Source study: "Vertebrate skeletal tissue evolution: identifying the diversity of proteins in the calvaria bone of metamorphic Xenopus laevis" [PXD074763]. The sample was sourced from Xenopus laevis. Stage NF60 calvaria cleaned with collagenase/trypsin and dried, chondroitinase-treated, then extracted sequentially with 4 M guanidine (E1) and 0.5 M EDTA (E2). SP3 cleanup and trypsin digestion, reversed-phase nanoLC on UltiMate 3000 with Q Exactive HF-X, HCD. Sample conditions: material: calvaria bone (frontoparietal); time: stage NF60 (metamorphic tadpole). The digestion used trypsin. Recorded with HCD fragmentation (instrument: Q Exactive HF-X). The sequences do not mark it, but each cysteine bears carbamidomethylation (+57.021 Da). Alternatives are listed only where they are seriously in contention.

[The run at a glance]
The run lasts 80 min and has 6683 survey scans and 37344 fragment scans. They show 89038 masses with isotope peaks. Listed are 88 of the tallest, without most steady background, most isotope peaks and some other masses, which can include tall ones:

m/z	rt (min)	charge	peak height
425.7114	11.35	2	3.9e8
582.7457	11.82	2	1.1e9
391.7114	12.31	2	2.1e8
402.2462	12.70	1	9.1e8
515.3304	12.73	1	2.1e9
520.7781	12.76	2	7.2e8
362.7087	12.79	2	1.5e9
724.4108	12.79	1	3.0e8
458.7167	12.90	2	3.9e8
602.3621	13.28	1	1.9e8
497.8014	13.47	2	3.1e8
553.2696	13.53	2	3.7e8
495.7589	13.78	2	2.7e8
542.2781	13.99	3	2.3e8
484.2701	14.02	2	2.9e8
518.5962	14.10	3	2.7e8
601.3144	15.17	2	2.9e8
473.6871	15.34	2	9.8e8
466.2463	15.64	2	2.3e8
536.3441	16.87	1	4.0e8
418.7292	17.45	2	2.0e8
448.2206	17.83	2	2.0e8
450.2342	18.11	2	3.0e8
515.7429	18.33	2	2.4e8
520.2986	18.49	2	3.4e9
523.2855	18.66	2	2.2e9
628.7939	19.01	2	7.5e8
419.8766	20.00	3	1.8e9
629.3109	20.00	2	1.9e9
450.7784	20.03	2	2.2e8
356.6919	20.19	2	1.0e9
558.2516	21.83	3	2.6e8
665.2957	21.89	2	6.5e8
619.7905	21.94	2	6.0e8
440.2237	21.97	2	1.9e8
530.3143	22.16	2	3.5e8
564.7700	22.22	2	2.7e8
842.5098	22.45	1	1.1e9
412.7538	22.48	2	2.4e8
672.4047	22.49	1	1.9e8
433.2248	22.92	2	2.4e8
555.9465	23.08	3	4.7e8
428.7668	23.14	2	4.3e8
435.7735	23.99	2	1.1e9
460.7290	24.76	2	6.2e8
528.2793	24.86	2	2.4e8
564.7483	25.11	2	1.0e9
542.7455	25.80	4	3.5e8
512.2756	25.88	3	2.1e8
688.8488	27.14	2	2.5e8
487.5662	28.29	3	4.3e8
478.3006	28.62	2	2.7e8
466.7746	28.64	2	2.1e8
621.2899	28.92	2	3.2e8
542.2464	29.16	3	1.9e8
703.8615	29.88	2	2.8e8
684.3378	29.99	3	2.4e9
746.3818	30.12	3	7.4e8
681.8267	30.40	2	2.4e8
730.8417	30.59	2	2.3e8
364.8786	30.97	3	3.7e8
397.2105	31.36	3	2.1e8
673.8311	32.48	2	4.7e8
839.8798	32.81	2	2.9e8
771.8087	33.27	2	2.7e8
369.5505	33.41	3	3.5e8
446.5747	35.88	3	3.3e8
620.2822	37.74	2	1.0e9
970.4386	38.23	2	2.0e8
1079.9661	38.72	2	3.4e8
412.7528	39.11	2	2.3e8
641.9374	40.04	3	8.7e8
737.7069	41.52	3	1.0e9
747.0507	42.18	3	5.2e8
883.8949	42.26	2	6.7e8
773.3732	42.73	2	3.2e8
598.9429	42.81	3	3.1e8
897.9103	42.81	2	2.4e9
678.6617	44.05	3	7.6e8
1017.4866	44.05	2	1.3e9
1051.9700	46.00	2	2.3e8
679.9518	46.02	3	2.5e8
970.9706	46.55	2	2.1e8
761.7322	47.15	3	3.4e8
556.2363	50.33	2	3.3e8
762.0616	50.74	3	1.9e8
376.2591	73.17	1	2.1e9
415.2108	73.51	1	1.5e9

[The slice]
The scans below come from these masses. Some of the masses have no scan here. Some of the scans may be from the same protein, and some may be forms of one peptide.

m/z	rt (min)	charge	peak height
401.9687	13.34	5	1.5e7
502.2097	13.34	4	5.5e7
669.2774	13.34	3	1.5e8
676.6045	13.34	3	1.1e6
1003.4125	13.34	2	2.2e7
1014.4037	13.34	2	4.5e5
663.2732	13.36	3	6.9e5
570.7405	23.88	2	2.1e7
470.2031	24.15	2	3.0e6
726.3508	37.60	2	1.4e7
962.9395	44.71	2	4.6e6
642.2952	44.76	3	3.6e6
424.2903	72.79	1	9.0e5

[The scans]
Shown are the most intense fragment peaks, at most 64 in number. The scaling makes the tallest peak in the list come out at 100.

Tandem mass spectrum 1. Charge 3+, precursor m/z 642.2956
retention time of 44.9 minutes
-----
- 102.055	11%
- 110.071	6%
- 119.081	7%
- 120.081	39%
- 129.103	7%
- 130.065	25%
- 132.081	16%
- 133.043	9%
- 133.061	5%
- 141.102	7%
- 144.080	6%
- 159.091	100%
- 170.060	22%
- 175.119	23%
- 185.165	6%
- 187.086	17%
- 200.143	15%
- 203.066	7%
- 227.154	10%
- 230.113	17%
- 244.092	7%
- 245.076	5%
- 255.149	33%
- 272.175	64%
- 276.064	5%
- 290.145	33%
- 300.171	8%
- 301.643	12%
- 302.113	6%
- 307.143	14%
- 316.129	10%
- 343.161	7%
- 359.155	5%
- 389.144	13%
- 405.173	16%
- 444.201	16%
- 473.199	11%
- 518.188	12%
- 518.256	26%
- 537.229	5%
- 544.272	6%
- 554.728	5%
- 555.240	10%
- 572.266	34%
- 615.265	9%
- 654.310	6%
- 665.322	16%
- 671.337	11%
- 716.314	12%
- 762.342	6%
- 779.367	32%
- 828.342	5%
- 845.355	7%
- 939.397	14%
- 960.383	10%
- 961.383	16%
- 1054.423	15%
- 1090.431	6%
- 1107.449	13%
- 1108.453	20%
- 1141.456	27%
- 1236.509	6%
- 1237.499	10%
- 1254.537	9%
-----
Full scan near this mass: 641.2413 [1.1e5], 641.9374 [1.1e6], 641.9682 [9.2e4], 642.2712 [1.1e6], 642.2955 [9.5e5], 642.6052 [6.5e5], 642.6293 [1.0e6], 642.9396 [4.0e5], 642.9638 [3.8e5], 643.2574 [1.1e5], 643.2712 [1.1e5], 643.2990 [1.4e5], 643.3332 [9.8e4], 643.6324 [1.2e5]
Assigned peaks: 175.12 is y(1); 290.15 is y(2); 405.17 is y(3); 518.26 is y(4); 665.32 is y(5); 779.37 is y(6); 939.40 is y(7); 1054.42 is y(8); 1141.46 is y(9); 1254.54 is y(10); 230.11 is b(2); 359.16 is b(3); 473.20 is b(4); 572.27 is b(5); 671.34 is b(6); 762.34 is y(6)-NH3; 555.24 is b(5)-NH3; 654.31 is b(6)-NH3; 544.27 is a(5); 343.16 is int ENV; 102.06 is E immonium; 120.08 is F immonium; 133.04 is C(cam) immonium
Best candidate: TQENVVLSN[Deamidated]CNFLDDR
Estimated confidence: near certain

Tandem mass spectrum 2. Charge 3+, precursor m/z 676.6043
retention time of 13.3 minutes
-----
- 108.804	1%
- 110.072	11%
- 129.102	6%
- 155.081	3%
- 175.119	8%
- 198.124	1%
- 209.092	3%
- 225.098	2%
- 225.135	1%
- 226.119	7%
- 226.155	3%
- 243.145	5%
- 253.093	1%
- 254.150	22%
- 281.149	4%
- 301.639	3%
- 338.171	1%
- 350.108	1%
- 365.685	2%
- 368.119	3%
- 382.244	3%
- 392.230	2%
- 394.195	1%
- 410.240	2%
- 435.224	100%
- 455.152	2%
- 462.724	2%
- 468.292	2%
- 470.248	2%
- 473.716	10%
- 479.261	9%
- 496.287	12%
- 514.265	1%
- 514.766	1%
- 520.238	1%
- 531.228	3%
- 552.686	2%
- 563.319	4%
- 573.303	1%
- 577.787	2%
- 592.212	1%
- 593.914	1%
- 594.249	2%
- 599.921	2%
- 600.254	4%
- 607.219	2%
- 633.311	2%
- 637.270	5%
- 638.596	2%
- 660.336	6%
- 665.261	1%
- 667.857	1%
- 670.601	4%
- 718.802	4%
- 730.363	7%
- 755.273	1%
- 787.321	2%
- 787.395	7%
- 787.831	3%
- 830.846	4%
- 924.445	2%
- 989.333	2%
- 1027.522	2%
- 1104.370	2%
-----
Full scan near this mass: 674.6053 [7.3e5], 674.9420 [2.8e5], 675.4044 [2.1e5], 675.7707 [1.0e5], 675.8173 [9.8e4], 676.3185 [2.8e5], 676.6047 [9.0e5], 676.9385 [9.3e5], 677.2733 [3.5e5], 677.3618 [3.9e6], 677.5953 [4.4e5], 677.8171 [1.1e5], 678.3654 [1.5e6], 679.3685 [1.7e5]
Assigned peaks: 175.12 is y(1); 470.25 is y(4); 633.31 is y(5); 730.36 is y(6); 365.69 is y(6)^2; 394.20 is y(7)^2; 924.45 is y(8); 462.72 is y(8)^2; 520.24 is y(9)^2; 637.27 is y(11)^2; 718.80 is y(12)^2; 830.85 is y(14)^2; 599.92 is y(15)^3; 368.12 is b(3); 455.15 is b(4); 592.21 is b(5); 755.27 is b(6); 989.33 is b(8); 1104.37 is b(9); 552.69 is b(9)^2; 350.11 is b(3)-H2O; 670.60 is prec-H2O^3; 110.07 is H immonium; 600.25 is y(15)^3+i
Best candidate: DDHSHYPDDHGPYASHR and a sodium ion in place of a proton (+21.982 Da), position not fixed by the fragments
Estimated confidence: very likely

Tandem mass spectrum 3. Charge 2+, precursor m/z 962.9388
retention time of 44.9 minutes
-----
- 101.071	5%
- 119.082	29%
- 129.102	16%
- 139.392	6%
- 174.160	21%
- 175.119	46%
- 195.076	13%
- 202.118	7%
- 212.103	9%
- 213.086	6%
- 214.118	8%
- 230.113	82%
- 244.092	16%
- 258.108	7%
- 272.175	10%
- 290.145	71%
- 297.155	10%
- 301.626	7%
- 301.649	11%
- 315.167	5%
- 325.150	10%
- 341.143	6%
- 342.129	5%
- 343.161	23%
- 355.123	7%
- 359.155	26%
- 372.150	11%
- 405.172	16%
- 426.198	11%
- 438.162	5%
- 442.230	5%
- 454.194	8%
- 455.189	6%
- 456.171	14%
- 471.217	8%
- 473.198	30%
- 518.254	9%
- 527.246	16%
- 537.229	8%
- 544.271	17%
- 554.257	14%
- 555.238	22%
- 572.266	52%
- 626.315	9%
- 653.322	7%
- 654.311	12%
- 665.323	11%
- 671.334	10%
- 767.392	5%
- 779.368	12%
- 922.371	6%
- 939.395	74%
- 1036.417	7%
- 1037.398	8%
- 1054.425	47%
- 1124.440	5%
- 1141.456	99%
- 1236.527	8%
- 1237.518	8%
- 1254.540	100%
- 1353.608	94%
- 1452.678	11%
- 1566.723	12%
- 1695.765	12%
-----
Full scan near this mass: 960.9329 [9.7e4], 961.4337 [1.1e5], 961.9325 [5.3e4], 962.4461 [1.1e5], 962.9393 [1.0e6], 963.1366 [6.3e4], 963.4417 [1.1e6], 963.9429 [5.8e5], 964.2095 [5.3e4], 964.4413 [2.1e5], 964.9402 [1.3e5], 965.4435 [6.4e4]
The same neutral mass as scan 1, in a different charge state and at about the same time. Recurring here: scan 1's y(3), y(4), y(5), y(6), y(7), y(8), y(9) and y(10).
Assigned peaks: 175.12 is y(1); 290.15 is y(2); 405.17 is y(3); 518.25 is y(4); 665.32 is y(5); 779.37 is y(6); 939.40 is y(7); 1054.43 is y(8); 1141.46 is y(9); 1254.54 is y(10); 1353.61 is y(11); 1452.68 is y(12); 1566.72 is y(13); 1695.77 is y(14); 230.11 is b(2); 359.16 is b(3); 473.20 is b(4); 572.27 is b(5); 671.33 is b(6); 922.37 is y(7)-NH3; 1036.42 is y(8)-H2O; 1037.40 is y(8)-NH3; 1236.53 is y(10)-H2O; 1237.52 is y(10)-NH3; 212.10 is b(2)-H2O; 213.09 is b(2)-NH3; 341.14 is b(3)-H2O; 342.13 is b(3)-NH3; 455.19 is b(4)-H2O; 456.17 is b(4)-NH3; 554.26 is b(5)-H2O; 555.24 is b(5)-NH3; 653.32 is b(6)-H2O; 654.31 is b(6)-NH3; 767.39 is b(7)-NH3; 202.12 is a(2); 544.27 is a(5); 214.12 is int NV; 244.09 is int EN; 258.11 is int QE; 325.15 is int ENV-H2O; 343.16 is int ENV; 372.15 is int QEN; 442.23 is int ENVV; 471.22 is int QENV; 101.07 is Q immonium
Best candidate: TQENVVLSN[Deamidated]CNFLDDR
Estimated confidence: near certain

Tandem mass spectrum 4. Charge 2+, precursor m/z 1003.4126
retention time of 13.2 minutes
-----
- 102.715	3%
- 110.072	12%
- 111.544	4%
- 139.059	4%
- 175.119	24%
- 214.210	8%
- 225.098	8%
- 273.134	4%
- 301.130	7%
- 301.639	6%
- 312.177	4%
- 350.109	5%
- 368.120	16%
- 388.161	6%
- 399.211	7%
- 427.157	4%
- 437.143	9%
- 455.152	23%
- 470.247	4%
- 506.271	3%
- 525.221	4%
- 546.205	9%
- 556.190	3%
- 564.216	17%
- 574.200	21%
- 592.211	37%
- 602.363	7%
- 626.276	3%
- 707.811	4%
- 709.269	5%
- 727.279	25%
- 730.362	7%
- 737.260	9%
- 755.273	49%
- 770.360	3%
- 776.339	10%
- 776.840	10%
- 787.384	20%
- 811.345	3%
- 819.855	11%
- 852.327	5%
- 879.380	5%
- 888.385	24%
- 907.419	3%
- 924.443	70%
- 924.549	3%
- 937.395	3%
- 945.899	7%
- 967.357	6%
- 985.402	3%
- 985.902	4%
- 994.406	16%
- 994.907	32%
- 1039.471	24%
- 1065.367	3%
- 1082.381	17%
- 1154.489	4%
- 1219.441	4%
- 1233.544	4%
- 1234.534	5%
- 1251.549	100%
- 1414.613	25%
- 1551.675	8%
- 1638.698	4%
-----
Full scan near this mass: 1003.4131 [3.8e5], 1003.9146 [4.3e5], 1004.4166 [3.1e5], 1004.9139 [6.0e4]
Compared with scan 2, the neutral mass is about 21.98 Da lighter. The peaks in common include scan 2's b(3), b(4), b(5), b(6), y(1), y(4), y(6) and y(8). Moved by the same mass, divided by the ion's charge: scan 2's b(8) to 967.36, b(9) to 1082.38, y(11)^2 to 626.28, y(12)^2 to 707.81, y(14)^2 to 819.86.
Assigned peaks: 175.12 is y(1); 312.18 is y(2); 399.21 is y(3); 470.25 is y(4); 730.36 is y(6); 787.38 is y(7); 924.44 is y(8); 1039.47 is y(9); 1154.49 is y(10); 1251.55 is y(11); 626.28 is y(11)^2; 1414.61 is y(12); 707.81 is y(12)^2; 1551.68 is y(13); 776.34 is y(13)^2; 1638.70 is y(14); 819.86 is y(14)^2; 888.39 is y(15)^2; 945.90 is y(16)^2; 368.12 is b(3); 455.15 is b(4); 592.21 is b(5); 755.27 is b(6); 852.33 is b(7); 967.36 is b(8); 1082.38 is b(9); 1219.44 is b(10); 770.36 is y(7)-NH3; 907.42 is y(8)-NH3; 1233.54 is y(11)-H2O; 1234.53 is y(11)-NH3; 811.35 is y(14)-NH3^2; 879.38 is y(15)-H2O^2; 350.11 is b(3)-H2O; 437.14 is b(4)-H2O; 574.20 is b(5)-H2O; 737.26 is b(6)-H2O; 427.16 is a(4); 564.22 is a(5); 727.28 is a(6); 994.41 is prec-H2O^2; 994.91 is prec-NH3^2; 225.10 is int HS; 273.13 is int HY-CO; 301.13 is int HY; 388.16 is int SHY; 525.22 is int HSHY; 110.07 is H immonium; 776.84 is y(13)^2+i
Best candidate: DDHSHYPDDHGPYASHR
Estimated confidence: near certain

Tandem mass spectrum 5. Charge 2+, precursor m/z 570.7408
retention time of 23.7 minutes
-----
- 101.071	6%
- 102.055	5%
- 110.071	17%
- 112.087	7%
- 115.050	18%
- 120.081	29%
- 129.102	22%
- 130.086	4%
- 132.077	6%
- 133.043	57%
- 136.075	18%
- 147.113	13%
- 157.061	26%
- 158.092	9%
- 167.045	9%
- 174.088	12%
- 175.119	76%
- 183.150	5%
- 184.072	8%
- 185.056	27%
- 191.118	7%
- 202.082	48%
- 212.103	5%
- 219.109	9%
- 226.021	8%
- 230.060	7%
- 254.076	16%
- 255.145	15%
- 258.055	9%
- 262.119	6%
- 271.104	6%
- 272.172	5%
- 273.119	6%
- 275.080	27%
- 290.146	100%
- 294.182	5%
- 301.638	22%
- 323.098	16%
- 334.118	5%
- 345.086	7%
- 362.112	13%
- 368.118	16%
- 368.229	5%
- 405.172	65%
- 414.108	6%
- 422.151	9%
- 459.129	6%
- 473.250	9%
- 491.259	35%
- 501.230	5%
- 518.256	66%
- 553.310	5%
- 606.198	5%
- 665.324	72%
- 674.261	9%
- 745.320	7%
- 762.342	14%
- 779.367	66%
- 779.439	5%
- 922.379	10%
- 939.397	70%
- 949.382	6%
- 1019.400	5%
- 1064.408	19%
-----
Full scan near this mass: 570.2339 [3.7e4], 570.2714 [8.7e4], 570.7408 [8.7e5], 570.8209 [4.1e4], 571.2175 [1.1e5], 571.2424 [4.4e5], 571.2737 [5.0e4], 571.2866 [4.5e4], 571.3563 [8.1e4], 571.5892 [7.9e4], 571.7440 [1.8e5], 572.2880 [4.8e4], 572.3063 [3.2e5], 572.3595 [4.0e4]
Relative to scan 3, this peptide measures about 784.40 Da lighter. Recurring here: scan 3's y(1), y(2), y(3), y(4), y(5), y(6) and y(7).
Assigned peaks: 175.12 is y(1); 290.15 is y(2); 405.17 is y(3); 518.26 is y(4); 665.32 is y(5); 779.37 is y(6); 939.40 is y(7); 202.08 is b(2); 362.11 is b(3); 158.09 is y(1)-NH3; 273.12 is y(2)-NH3; 501.23 is y(4)-NH3; 762.34 is y(6)-NH3; 922.38 is y(7)-NH3; 184.07 is b(2)-H2O; 185.06 is b(2)-NH3; 345.09 is b(3)-NH3; 459.13 is b(4)-NH3; 606.20 is b(5)-NH3; 174.09 is a(2); 334.12 is a(3); 262.12 is int NF; 275.08 is int NC; 422.15 is int CNF; 112.09 is R-NH3 immonium; 120.08 is F immonium; 133.04 is C(cam) immonium
Best candidate: SNCNFLDDR
Estimated confidence: near certain

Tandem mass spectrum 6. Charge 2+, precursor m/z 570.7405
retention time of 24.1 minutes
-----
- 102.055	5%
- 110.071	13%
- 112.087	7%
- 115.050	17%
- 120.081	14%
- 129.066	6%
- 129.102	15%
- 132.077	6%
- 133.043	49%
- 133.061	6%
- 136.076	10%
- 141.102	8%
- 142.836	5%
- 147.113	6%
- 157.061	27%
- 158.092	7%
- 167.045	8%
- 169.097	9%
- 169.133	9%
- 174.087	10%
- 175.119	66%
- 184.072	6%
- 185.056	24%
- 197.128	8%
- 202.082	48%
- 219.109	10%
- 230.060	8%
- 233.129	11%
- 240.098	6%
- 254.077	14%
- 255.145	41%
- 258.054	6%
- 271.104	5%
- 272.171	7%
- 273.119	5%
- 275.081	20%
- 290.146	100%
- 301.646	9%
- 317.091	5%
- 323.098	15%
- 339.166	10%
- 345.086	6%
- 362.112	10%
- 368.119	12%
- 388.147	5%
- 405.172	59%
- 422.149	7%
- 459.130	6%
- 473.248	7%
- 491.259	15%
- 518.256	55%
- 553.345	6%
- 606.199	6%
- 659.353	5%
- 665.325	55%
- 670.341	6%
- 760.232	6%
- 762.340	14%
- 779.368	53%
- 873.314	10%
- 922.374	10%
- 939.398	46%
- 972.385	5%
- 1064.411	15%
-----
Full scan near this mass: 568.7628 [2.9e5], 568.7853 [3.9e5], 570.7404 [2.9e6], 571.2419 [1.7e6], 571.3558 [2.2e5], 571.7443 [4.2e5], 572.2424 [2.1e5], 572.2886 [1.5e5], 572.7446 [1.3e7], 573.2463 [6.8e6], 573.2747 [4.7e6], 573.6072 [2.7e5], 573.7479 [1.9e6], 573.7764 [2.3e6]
The same precursor as scan 5 and at about the same time. The peaks in common include that scan's b(3), y(1), y(2), y(3), y(4), y(5), y(6) and y(7).
Assigned peaks: 175.12 is y(1); 290.15 is y(2); 405.17 is y(3); 518.26 is y(4); 665.33 is y(5); 779.37 is y(6); 939.40 is y(7); 202.08 is b(2); 362.11 is b(3); 158.09 is y(1)-NH3; 273.12 is y(2)-NH3; 388.15 is y(3)-NH3; 762.34 is y(6)-NH3; 922.37 is y(7)-NH3; 184.07 is b(2)-H2O; 185.06 is b(2)-NH3; 345.09 is b(3)-NH3; 459.13 is b(4)-NH3; 606.20 is b(5)-NH3; 174.09 is a(2); 275.08 is int NC; 422.15 is int CNF; 112.09 is R-NH3 immonium; 120.08 is F immonium; 133.04 is C(cam) immonium
Best candidate: SNCNFLDDR
Estimated confidence: near certain

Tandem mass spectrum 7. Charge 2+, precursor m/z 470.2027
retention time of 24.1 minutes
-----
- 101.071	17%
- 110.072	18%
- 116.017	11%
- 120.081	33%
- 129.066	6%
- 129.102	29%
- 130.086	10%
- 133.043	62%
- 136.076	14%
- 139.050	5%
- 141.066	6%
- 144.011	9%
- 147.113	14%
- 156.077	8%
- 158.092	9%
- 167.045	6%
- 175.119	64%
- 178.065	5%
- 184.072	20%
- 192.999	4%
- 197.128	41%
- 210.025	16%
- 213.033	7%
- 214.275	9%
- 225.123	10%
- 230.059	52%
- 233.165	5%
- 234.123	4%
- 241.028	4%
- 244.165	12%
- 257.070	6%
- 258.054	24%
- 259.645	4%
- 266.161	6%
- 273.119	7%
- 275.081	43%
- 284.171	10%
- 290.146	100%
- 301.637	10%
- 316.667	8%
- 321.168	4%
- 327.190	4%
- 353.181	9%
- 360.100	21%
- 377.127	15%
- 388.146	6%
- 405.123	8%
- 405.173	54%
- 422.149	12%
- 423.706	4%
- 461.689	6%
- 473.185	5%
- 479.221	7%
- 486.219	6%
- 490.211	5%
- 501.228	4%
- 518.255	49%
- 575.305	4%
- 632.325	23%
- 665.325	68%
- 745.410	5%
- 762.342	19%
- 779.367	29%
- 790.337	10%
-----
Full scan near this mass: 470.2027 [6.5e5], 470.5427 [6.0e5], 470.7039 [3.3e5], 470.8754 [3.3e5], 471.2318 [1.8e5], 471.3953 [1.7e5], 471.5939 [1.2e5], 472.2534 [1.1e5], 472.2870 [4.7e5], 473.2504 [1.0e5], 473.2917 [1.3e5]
Relative to scan 6, the neutral mass is about 201.08 Da lighter. Shared peaks include scan 6's y(1), y(2), y(3), y(4), y(5) and y(6).
Assigned peaks: 175.12 is y(1); 290.15 is y(2); 405.17 is y(3); 518.26 is y(4); 665.33 is y(5); 779.37 is y(6); 275.08 is b(2); 422.15 is b(3); 158.09 is y(1)-NH3; 273.12 is y(2)-NH3; 388.15 is y(3)-NH3; 501.23 is y(4)-NH3; 762.34 is y(6)-NH3; 257.07 is b(2)-H2O; 258.05 is b(2)-NH3; 405.12 is b(3)-NH3; 133.04 is a(1); 461.69 is prec-NH3^2; 120.08 is F immonium
Best candidate: CNFLDDR
Estimated confidence: near certain

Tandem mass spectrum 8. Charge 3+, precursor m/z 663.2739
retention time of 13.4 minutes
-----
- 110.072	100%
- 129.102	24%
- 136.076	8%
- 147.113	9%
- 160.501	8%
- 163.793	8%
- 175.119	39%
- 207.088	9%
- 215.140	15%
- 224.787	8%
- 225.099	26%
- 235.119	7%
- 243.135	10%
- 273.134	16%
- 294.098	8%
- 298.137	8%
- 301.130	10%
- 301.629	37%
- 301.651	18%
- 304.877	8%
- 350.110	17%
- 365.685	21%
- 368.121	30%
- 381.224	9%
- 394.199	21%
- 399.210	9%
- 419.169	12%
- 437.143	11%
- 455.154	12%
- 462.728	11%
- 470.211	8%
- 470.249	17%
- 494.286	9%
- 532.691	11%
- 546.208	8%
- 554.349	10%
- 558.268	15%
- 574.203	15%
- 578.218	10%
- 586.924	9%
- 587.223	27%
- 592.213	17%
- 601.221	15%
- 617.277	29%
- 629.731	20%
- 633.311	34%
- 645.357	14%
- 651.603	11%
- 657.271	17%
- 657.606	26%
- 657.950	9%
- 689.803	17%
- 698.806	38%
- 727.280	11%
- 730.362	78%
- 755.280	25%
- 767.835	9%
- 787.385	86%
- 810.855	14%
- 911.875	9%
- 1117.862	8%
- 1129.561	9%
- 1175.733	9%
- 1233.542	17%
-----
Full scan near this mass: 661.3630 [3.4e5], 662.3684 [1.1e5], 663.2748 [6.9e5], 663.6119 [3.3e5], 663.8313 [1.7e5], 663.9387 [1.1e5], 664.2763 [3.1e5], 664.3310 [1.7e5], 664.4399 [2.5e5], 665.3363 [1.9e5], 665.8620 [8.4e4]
Assigned peaks: 175.12 is y(1); 399.21 is y(3); 470.25 is y(4); 633.31 is y(5); 730.36 is y(6); 365.69 is y(6)^2; 787.39 is y(7); 394.20 is y(7)^2; 462.73 is y(8)^2; 1233.54 is y(11); 617.28 is y(11)^2; 698.81 is y(12)^2; 810.86 is y(14)^2; 368.12 is b(3); 455.15 is b(4); 592.21 is b(5); 755.28 is b(6); 532.69 is b(9)^2; 601.22 is b(10)^2; 629.73 is b(11)^2; 689.80 is y(12)-H2O^2; 350.11 is b(3)-H2O; 437.14 is b(4)-H2O; 574.20 is b(5)-H2O; 727.28 is a(6); 657.27 is prec-H2O^3; 657.61 is prec-NH3^3; 207.09 is int HS-H2O; 225.10 is int HS; 273.13 is int HY-CO; 301.13 is int HY; 110.07 is H immonium; 136.08 is Y immonium
Best candidate: DDHSHYPD[Dehydrated]DHGPYASHR
Estimated confidence: toss-up
Close rivals: DDHSHYPDD[Dehydrated]HGPYASHR (toss-up)

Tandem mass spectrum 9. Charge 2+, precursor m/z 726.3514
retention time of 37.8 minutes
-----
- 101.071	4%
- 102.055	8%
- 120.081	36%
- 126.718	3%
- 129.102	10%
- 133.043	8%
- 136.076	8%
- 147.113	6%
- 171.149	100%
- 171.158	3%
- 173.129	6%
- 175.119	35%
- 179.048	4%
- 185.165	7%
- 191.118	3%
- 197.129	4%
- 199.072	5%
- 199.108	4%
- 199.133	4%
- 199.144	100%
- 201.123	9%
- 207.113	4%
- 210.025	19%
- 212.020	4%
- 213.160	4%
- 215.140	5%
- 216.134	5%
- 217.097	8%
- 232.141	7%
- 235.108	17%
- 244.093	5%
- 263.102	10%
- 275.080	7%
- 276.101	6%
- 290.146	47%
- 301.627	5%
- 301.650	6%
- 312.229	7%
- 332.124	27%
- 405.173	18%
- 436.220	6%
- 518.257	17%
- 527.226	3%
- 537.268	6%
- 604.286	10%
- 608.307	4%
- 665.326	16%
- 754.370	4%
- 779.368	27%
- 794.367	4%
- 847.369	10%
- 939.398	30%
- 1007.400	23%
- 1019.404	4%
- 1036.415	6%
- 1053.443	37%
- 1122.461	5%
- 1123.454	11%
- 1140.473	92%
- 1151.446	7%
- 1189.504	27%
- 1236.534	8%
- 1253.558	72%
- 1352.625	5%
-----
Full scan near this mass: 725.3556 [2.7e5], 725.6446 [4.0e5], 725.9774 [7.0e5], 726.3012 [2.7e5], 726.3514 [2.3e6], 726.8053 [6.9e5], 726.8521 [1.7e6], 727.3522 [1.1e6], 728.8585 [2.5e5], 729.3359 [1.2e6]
Against scan 5, this peptide measures about 311.22 Da heavier. Recurring here: that scan's y(1), y(2), y(3), y(4), y(5), y(6) and y(7).
Assigned peaks: 175.12 is y(1); 290.15 is y(2); 405.17 is y(3); 518.26 is y(4); 665.33 is y(5); 779.37 is y(6); 939.40 is y(7); 1053.44 is y(8); 527.23 is y(8)^2; 1140.47 is y(9); 1253.56 is y(10); 1352.63 is y(11); 199.14 is b(2); 312.23 is b(3); 1036.42 is y(8)-NH3; 1122.46 is y(9)-H2O; 1123.45 is y(9)-NH3; 1236.53 is y(10)-NH3; 171.15 is a(2); 173.13 is int LS-CO; 185.17 is int VL-CO; 201.12 is int LS; 213.16 is int VL; 275.08 is int NC; 120.08 is F immonium; 133.04 is C(cam) immonium
Best candidate: VVLSNCNFLDDR
Estimated confidence: near certain

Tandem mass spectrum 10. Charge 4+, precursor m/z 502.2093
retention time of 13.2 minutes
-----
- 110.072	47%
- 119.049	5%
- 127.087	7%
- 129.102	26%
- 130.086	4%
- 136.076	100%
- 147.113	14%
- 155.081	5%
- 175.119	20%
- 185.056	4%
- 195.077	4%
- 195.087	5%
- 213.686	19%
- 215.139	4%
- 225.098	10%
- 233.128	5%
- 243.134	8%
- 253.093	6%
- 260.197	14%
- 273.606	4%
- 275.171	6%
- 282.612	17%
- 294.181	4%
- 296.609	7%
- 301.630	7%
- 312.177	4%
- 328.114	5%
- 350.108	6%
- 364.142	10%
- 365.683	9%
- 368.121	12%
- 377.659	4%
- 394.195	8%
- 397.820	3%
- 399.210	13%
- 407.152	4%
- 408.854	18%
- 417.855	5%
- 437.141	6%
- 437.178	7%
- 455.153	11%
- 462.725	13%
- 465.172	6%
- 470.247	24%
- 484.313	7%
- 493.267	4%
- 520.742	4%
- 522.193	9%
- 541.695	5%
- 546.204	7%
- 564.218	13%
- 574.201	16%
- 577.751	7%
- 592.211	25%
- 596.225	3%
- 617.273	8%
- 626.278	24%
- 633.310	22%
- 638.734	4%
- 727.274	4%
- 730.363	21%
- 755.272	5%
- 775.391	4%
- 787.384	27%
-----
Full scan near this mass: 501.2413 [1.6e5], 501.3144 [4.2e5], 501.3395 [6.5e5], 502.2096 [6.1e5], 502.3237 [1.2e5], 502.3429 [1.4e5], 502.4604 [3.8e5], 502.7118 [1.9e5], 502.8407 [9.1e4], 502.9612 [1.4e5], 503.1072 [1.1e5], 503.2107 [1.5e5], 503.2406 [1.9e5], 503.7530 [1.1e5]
Same neutral mass as scan 4, at another charge and at about the same time. Shared peaks include that scan's b(6), y(1), y(2), y(3), y(4), y(6), y(7) and y(11)^2.
Assigned peaks: 175.12 is y(1); 312.18 is y(2); 399.21 is y(3); 470.25 is y(4); 633.31 is y(5); 730.36 is y(6); 365.68 is y(6)^2; 787.38 is y(7); 394.20 is y(7)^2; 462.73 is y(8)^2; 577.75 is y(10)^2; 626.28 is y(11)^2; 417.86 is y(11)^3; 368.12 is b(3); 455.15 is b(4); 592.21 is b(5); 296.61 is b(5)^2; 755.27 is b(6); 541.70 is b(9)^2; 407.15 is b(10)^3; 638.73 is b(11)^2; 617.27 is y(11)-H2O^2; 350.11 is b(3)-H2O; 437.14 is b(4)-H2O; 574.20 is b(5)-H2O; 564.22 is a(5); 727.27 is a(6); 127.09 is int GP-CO; 155.08 is int GP; 195.09 is int HG; 225.10 is int HS; 253.09 is int DH; 328.11 is int PDD; 465.17 is int PDDH; 522.19 is int PDDHG; 110.07 is H immonium; 136.08 is Y immonium
Best candidate: DDHSHYPDDHGPYASHR
Estimated confidence: near certain

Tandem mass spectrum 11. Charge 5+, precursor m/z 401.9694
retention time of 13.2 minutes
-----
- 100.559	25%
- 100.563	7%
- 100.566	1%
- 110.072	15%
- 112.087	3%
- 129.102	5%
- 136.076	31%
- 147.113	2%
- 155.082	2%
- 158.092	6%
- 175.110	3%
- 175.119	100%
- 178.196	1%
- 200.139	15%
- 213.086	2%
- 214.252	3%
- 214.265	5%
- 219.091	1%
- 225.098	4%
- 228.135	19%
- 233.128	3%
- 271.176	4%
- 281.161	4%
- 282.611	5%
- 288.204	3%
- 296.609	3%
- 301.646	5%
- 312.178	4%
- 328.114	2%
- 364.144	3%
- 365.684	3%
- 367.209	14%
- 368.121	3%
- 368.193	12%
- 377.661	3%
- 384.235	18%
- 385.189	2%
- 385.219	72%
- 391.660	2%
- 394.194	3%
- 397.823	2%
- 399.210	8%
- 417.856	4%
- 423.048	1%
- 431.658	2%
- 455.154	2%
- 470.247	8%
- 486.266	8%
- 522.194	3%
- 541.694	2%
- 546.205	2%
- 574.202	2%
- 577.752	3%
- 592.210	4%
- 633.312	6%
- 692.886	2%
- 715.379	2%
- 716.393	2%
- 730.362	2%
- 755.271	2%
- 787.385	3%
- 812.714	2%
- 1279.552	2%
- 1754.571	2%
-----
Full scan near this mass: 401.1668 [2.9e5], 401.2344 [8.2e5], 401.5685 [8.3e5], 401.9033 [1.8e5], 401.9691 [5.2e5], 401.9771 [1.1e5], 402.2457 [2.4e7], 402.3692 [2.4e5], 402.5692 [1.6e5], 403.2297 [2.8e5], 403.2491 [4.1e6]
The same neutral mass as scan 4, in a different charge state and at about the same time. Recurring here: scan 4's b(5), b(6), y(1), y(2), y(3), y(4), y(6) and y(7).
Assigned peaks: 175.12 is y(1); 312.18 is y(2); 399.21 is y(3); 470.25 is y(4); 633.31 is y(5); 730.36 is y(6); 365.68 is y(6)^2; 787.39 is y(7); 394.19 is y(7)^2; 577.75 is y(10)^2; 417.86 is y(11)^3; 368.12 is b(3); 455.15 is b(4); 592.21 is b(5); 296.61 is b(5)^2; 755.27 is b(6); 541.69 is b(9)^2; 158.09 is y(1)-NH3; 385.19 is y(7)-H2O^2; 574.20 is b(5)-H2O; 155.08 is int GP; 213.09 is int PD; 225.10 is int HS; 328.11 is int PDD; 522.19 is int PDDHG; 110.07 is H immonium; 112.09 is R-NH3 immonium; 136.08 is Y immonium
Best candidate: DDHSHYPDDHGPYASHR
Estimated confidence: near certain

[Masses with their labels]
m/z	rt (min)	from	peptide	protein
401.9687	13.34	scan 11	DDHSHYPDDHGPYASHR	Cystatin domain-containing protein (A0A974HHY9)
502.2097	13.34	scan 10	DDHSHYPDDHGPYASHR	Cystatin domain-containing protein (A0A974HHY9)
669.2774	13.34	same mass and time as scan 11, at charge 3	DDHSHYPDDHGPYASHR	Cystatin domain-containing protein (A0A974HHY9)
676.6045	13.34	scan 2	DDHSHYPDDHGPYASHR + a sodium ion in place of a proton (+21.982 Da) (site open)	Cystatin domain-containing protein (A0A974HHY9)
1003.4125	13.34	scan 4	DDHSHYPDDHGPYASHR	Cystatin domain-containing protein (A0A974HHY9)
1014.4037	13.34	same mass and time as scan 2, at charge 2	DDHSHYPDDHGPYASHR and a sodium ion in place of a proton (+21.982 Da), position not fixed by the fragments	Cystatin domain-containing protein (A0A974HHY9)
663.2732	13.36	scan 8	DDHSHYPD[Dehydrated]DHGPYASHR (site uncertain)	Cystatin domain-containing protein (A0A974HHY9)
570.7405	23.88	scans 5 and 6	SNCNFLDDR	Cystatin domain-containing protein (A0A974HHY9)
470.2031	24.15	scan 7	CNFLDDR	Cystatin domain-containing protein (A0A974HHY9)
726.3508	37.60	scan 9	VVLSNCNFLDDR	Cystatin domain-containing protein (A0A974HHY9)
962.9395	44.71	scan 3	TQENVVLSN[Deamidated]CNFLDDR	Cystatin domain-containing protein (A0A974HHY9)
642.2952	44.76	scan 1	TQENVVLSN[Deamidated]CNFLDDR	Cystatin domain-containing protein (A0A974HHY9)
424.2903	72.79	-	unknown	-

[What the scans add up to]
- Scans 1, 2, 3, 4, 5, 6, 7, 8, 9, 10 and 11: 5 peptides of Cystatin domain-containing protein (XELAEV_18029648mg, A0A974HHY9). These scans cover residues 226-241 and 274-290 of its 472 residues.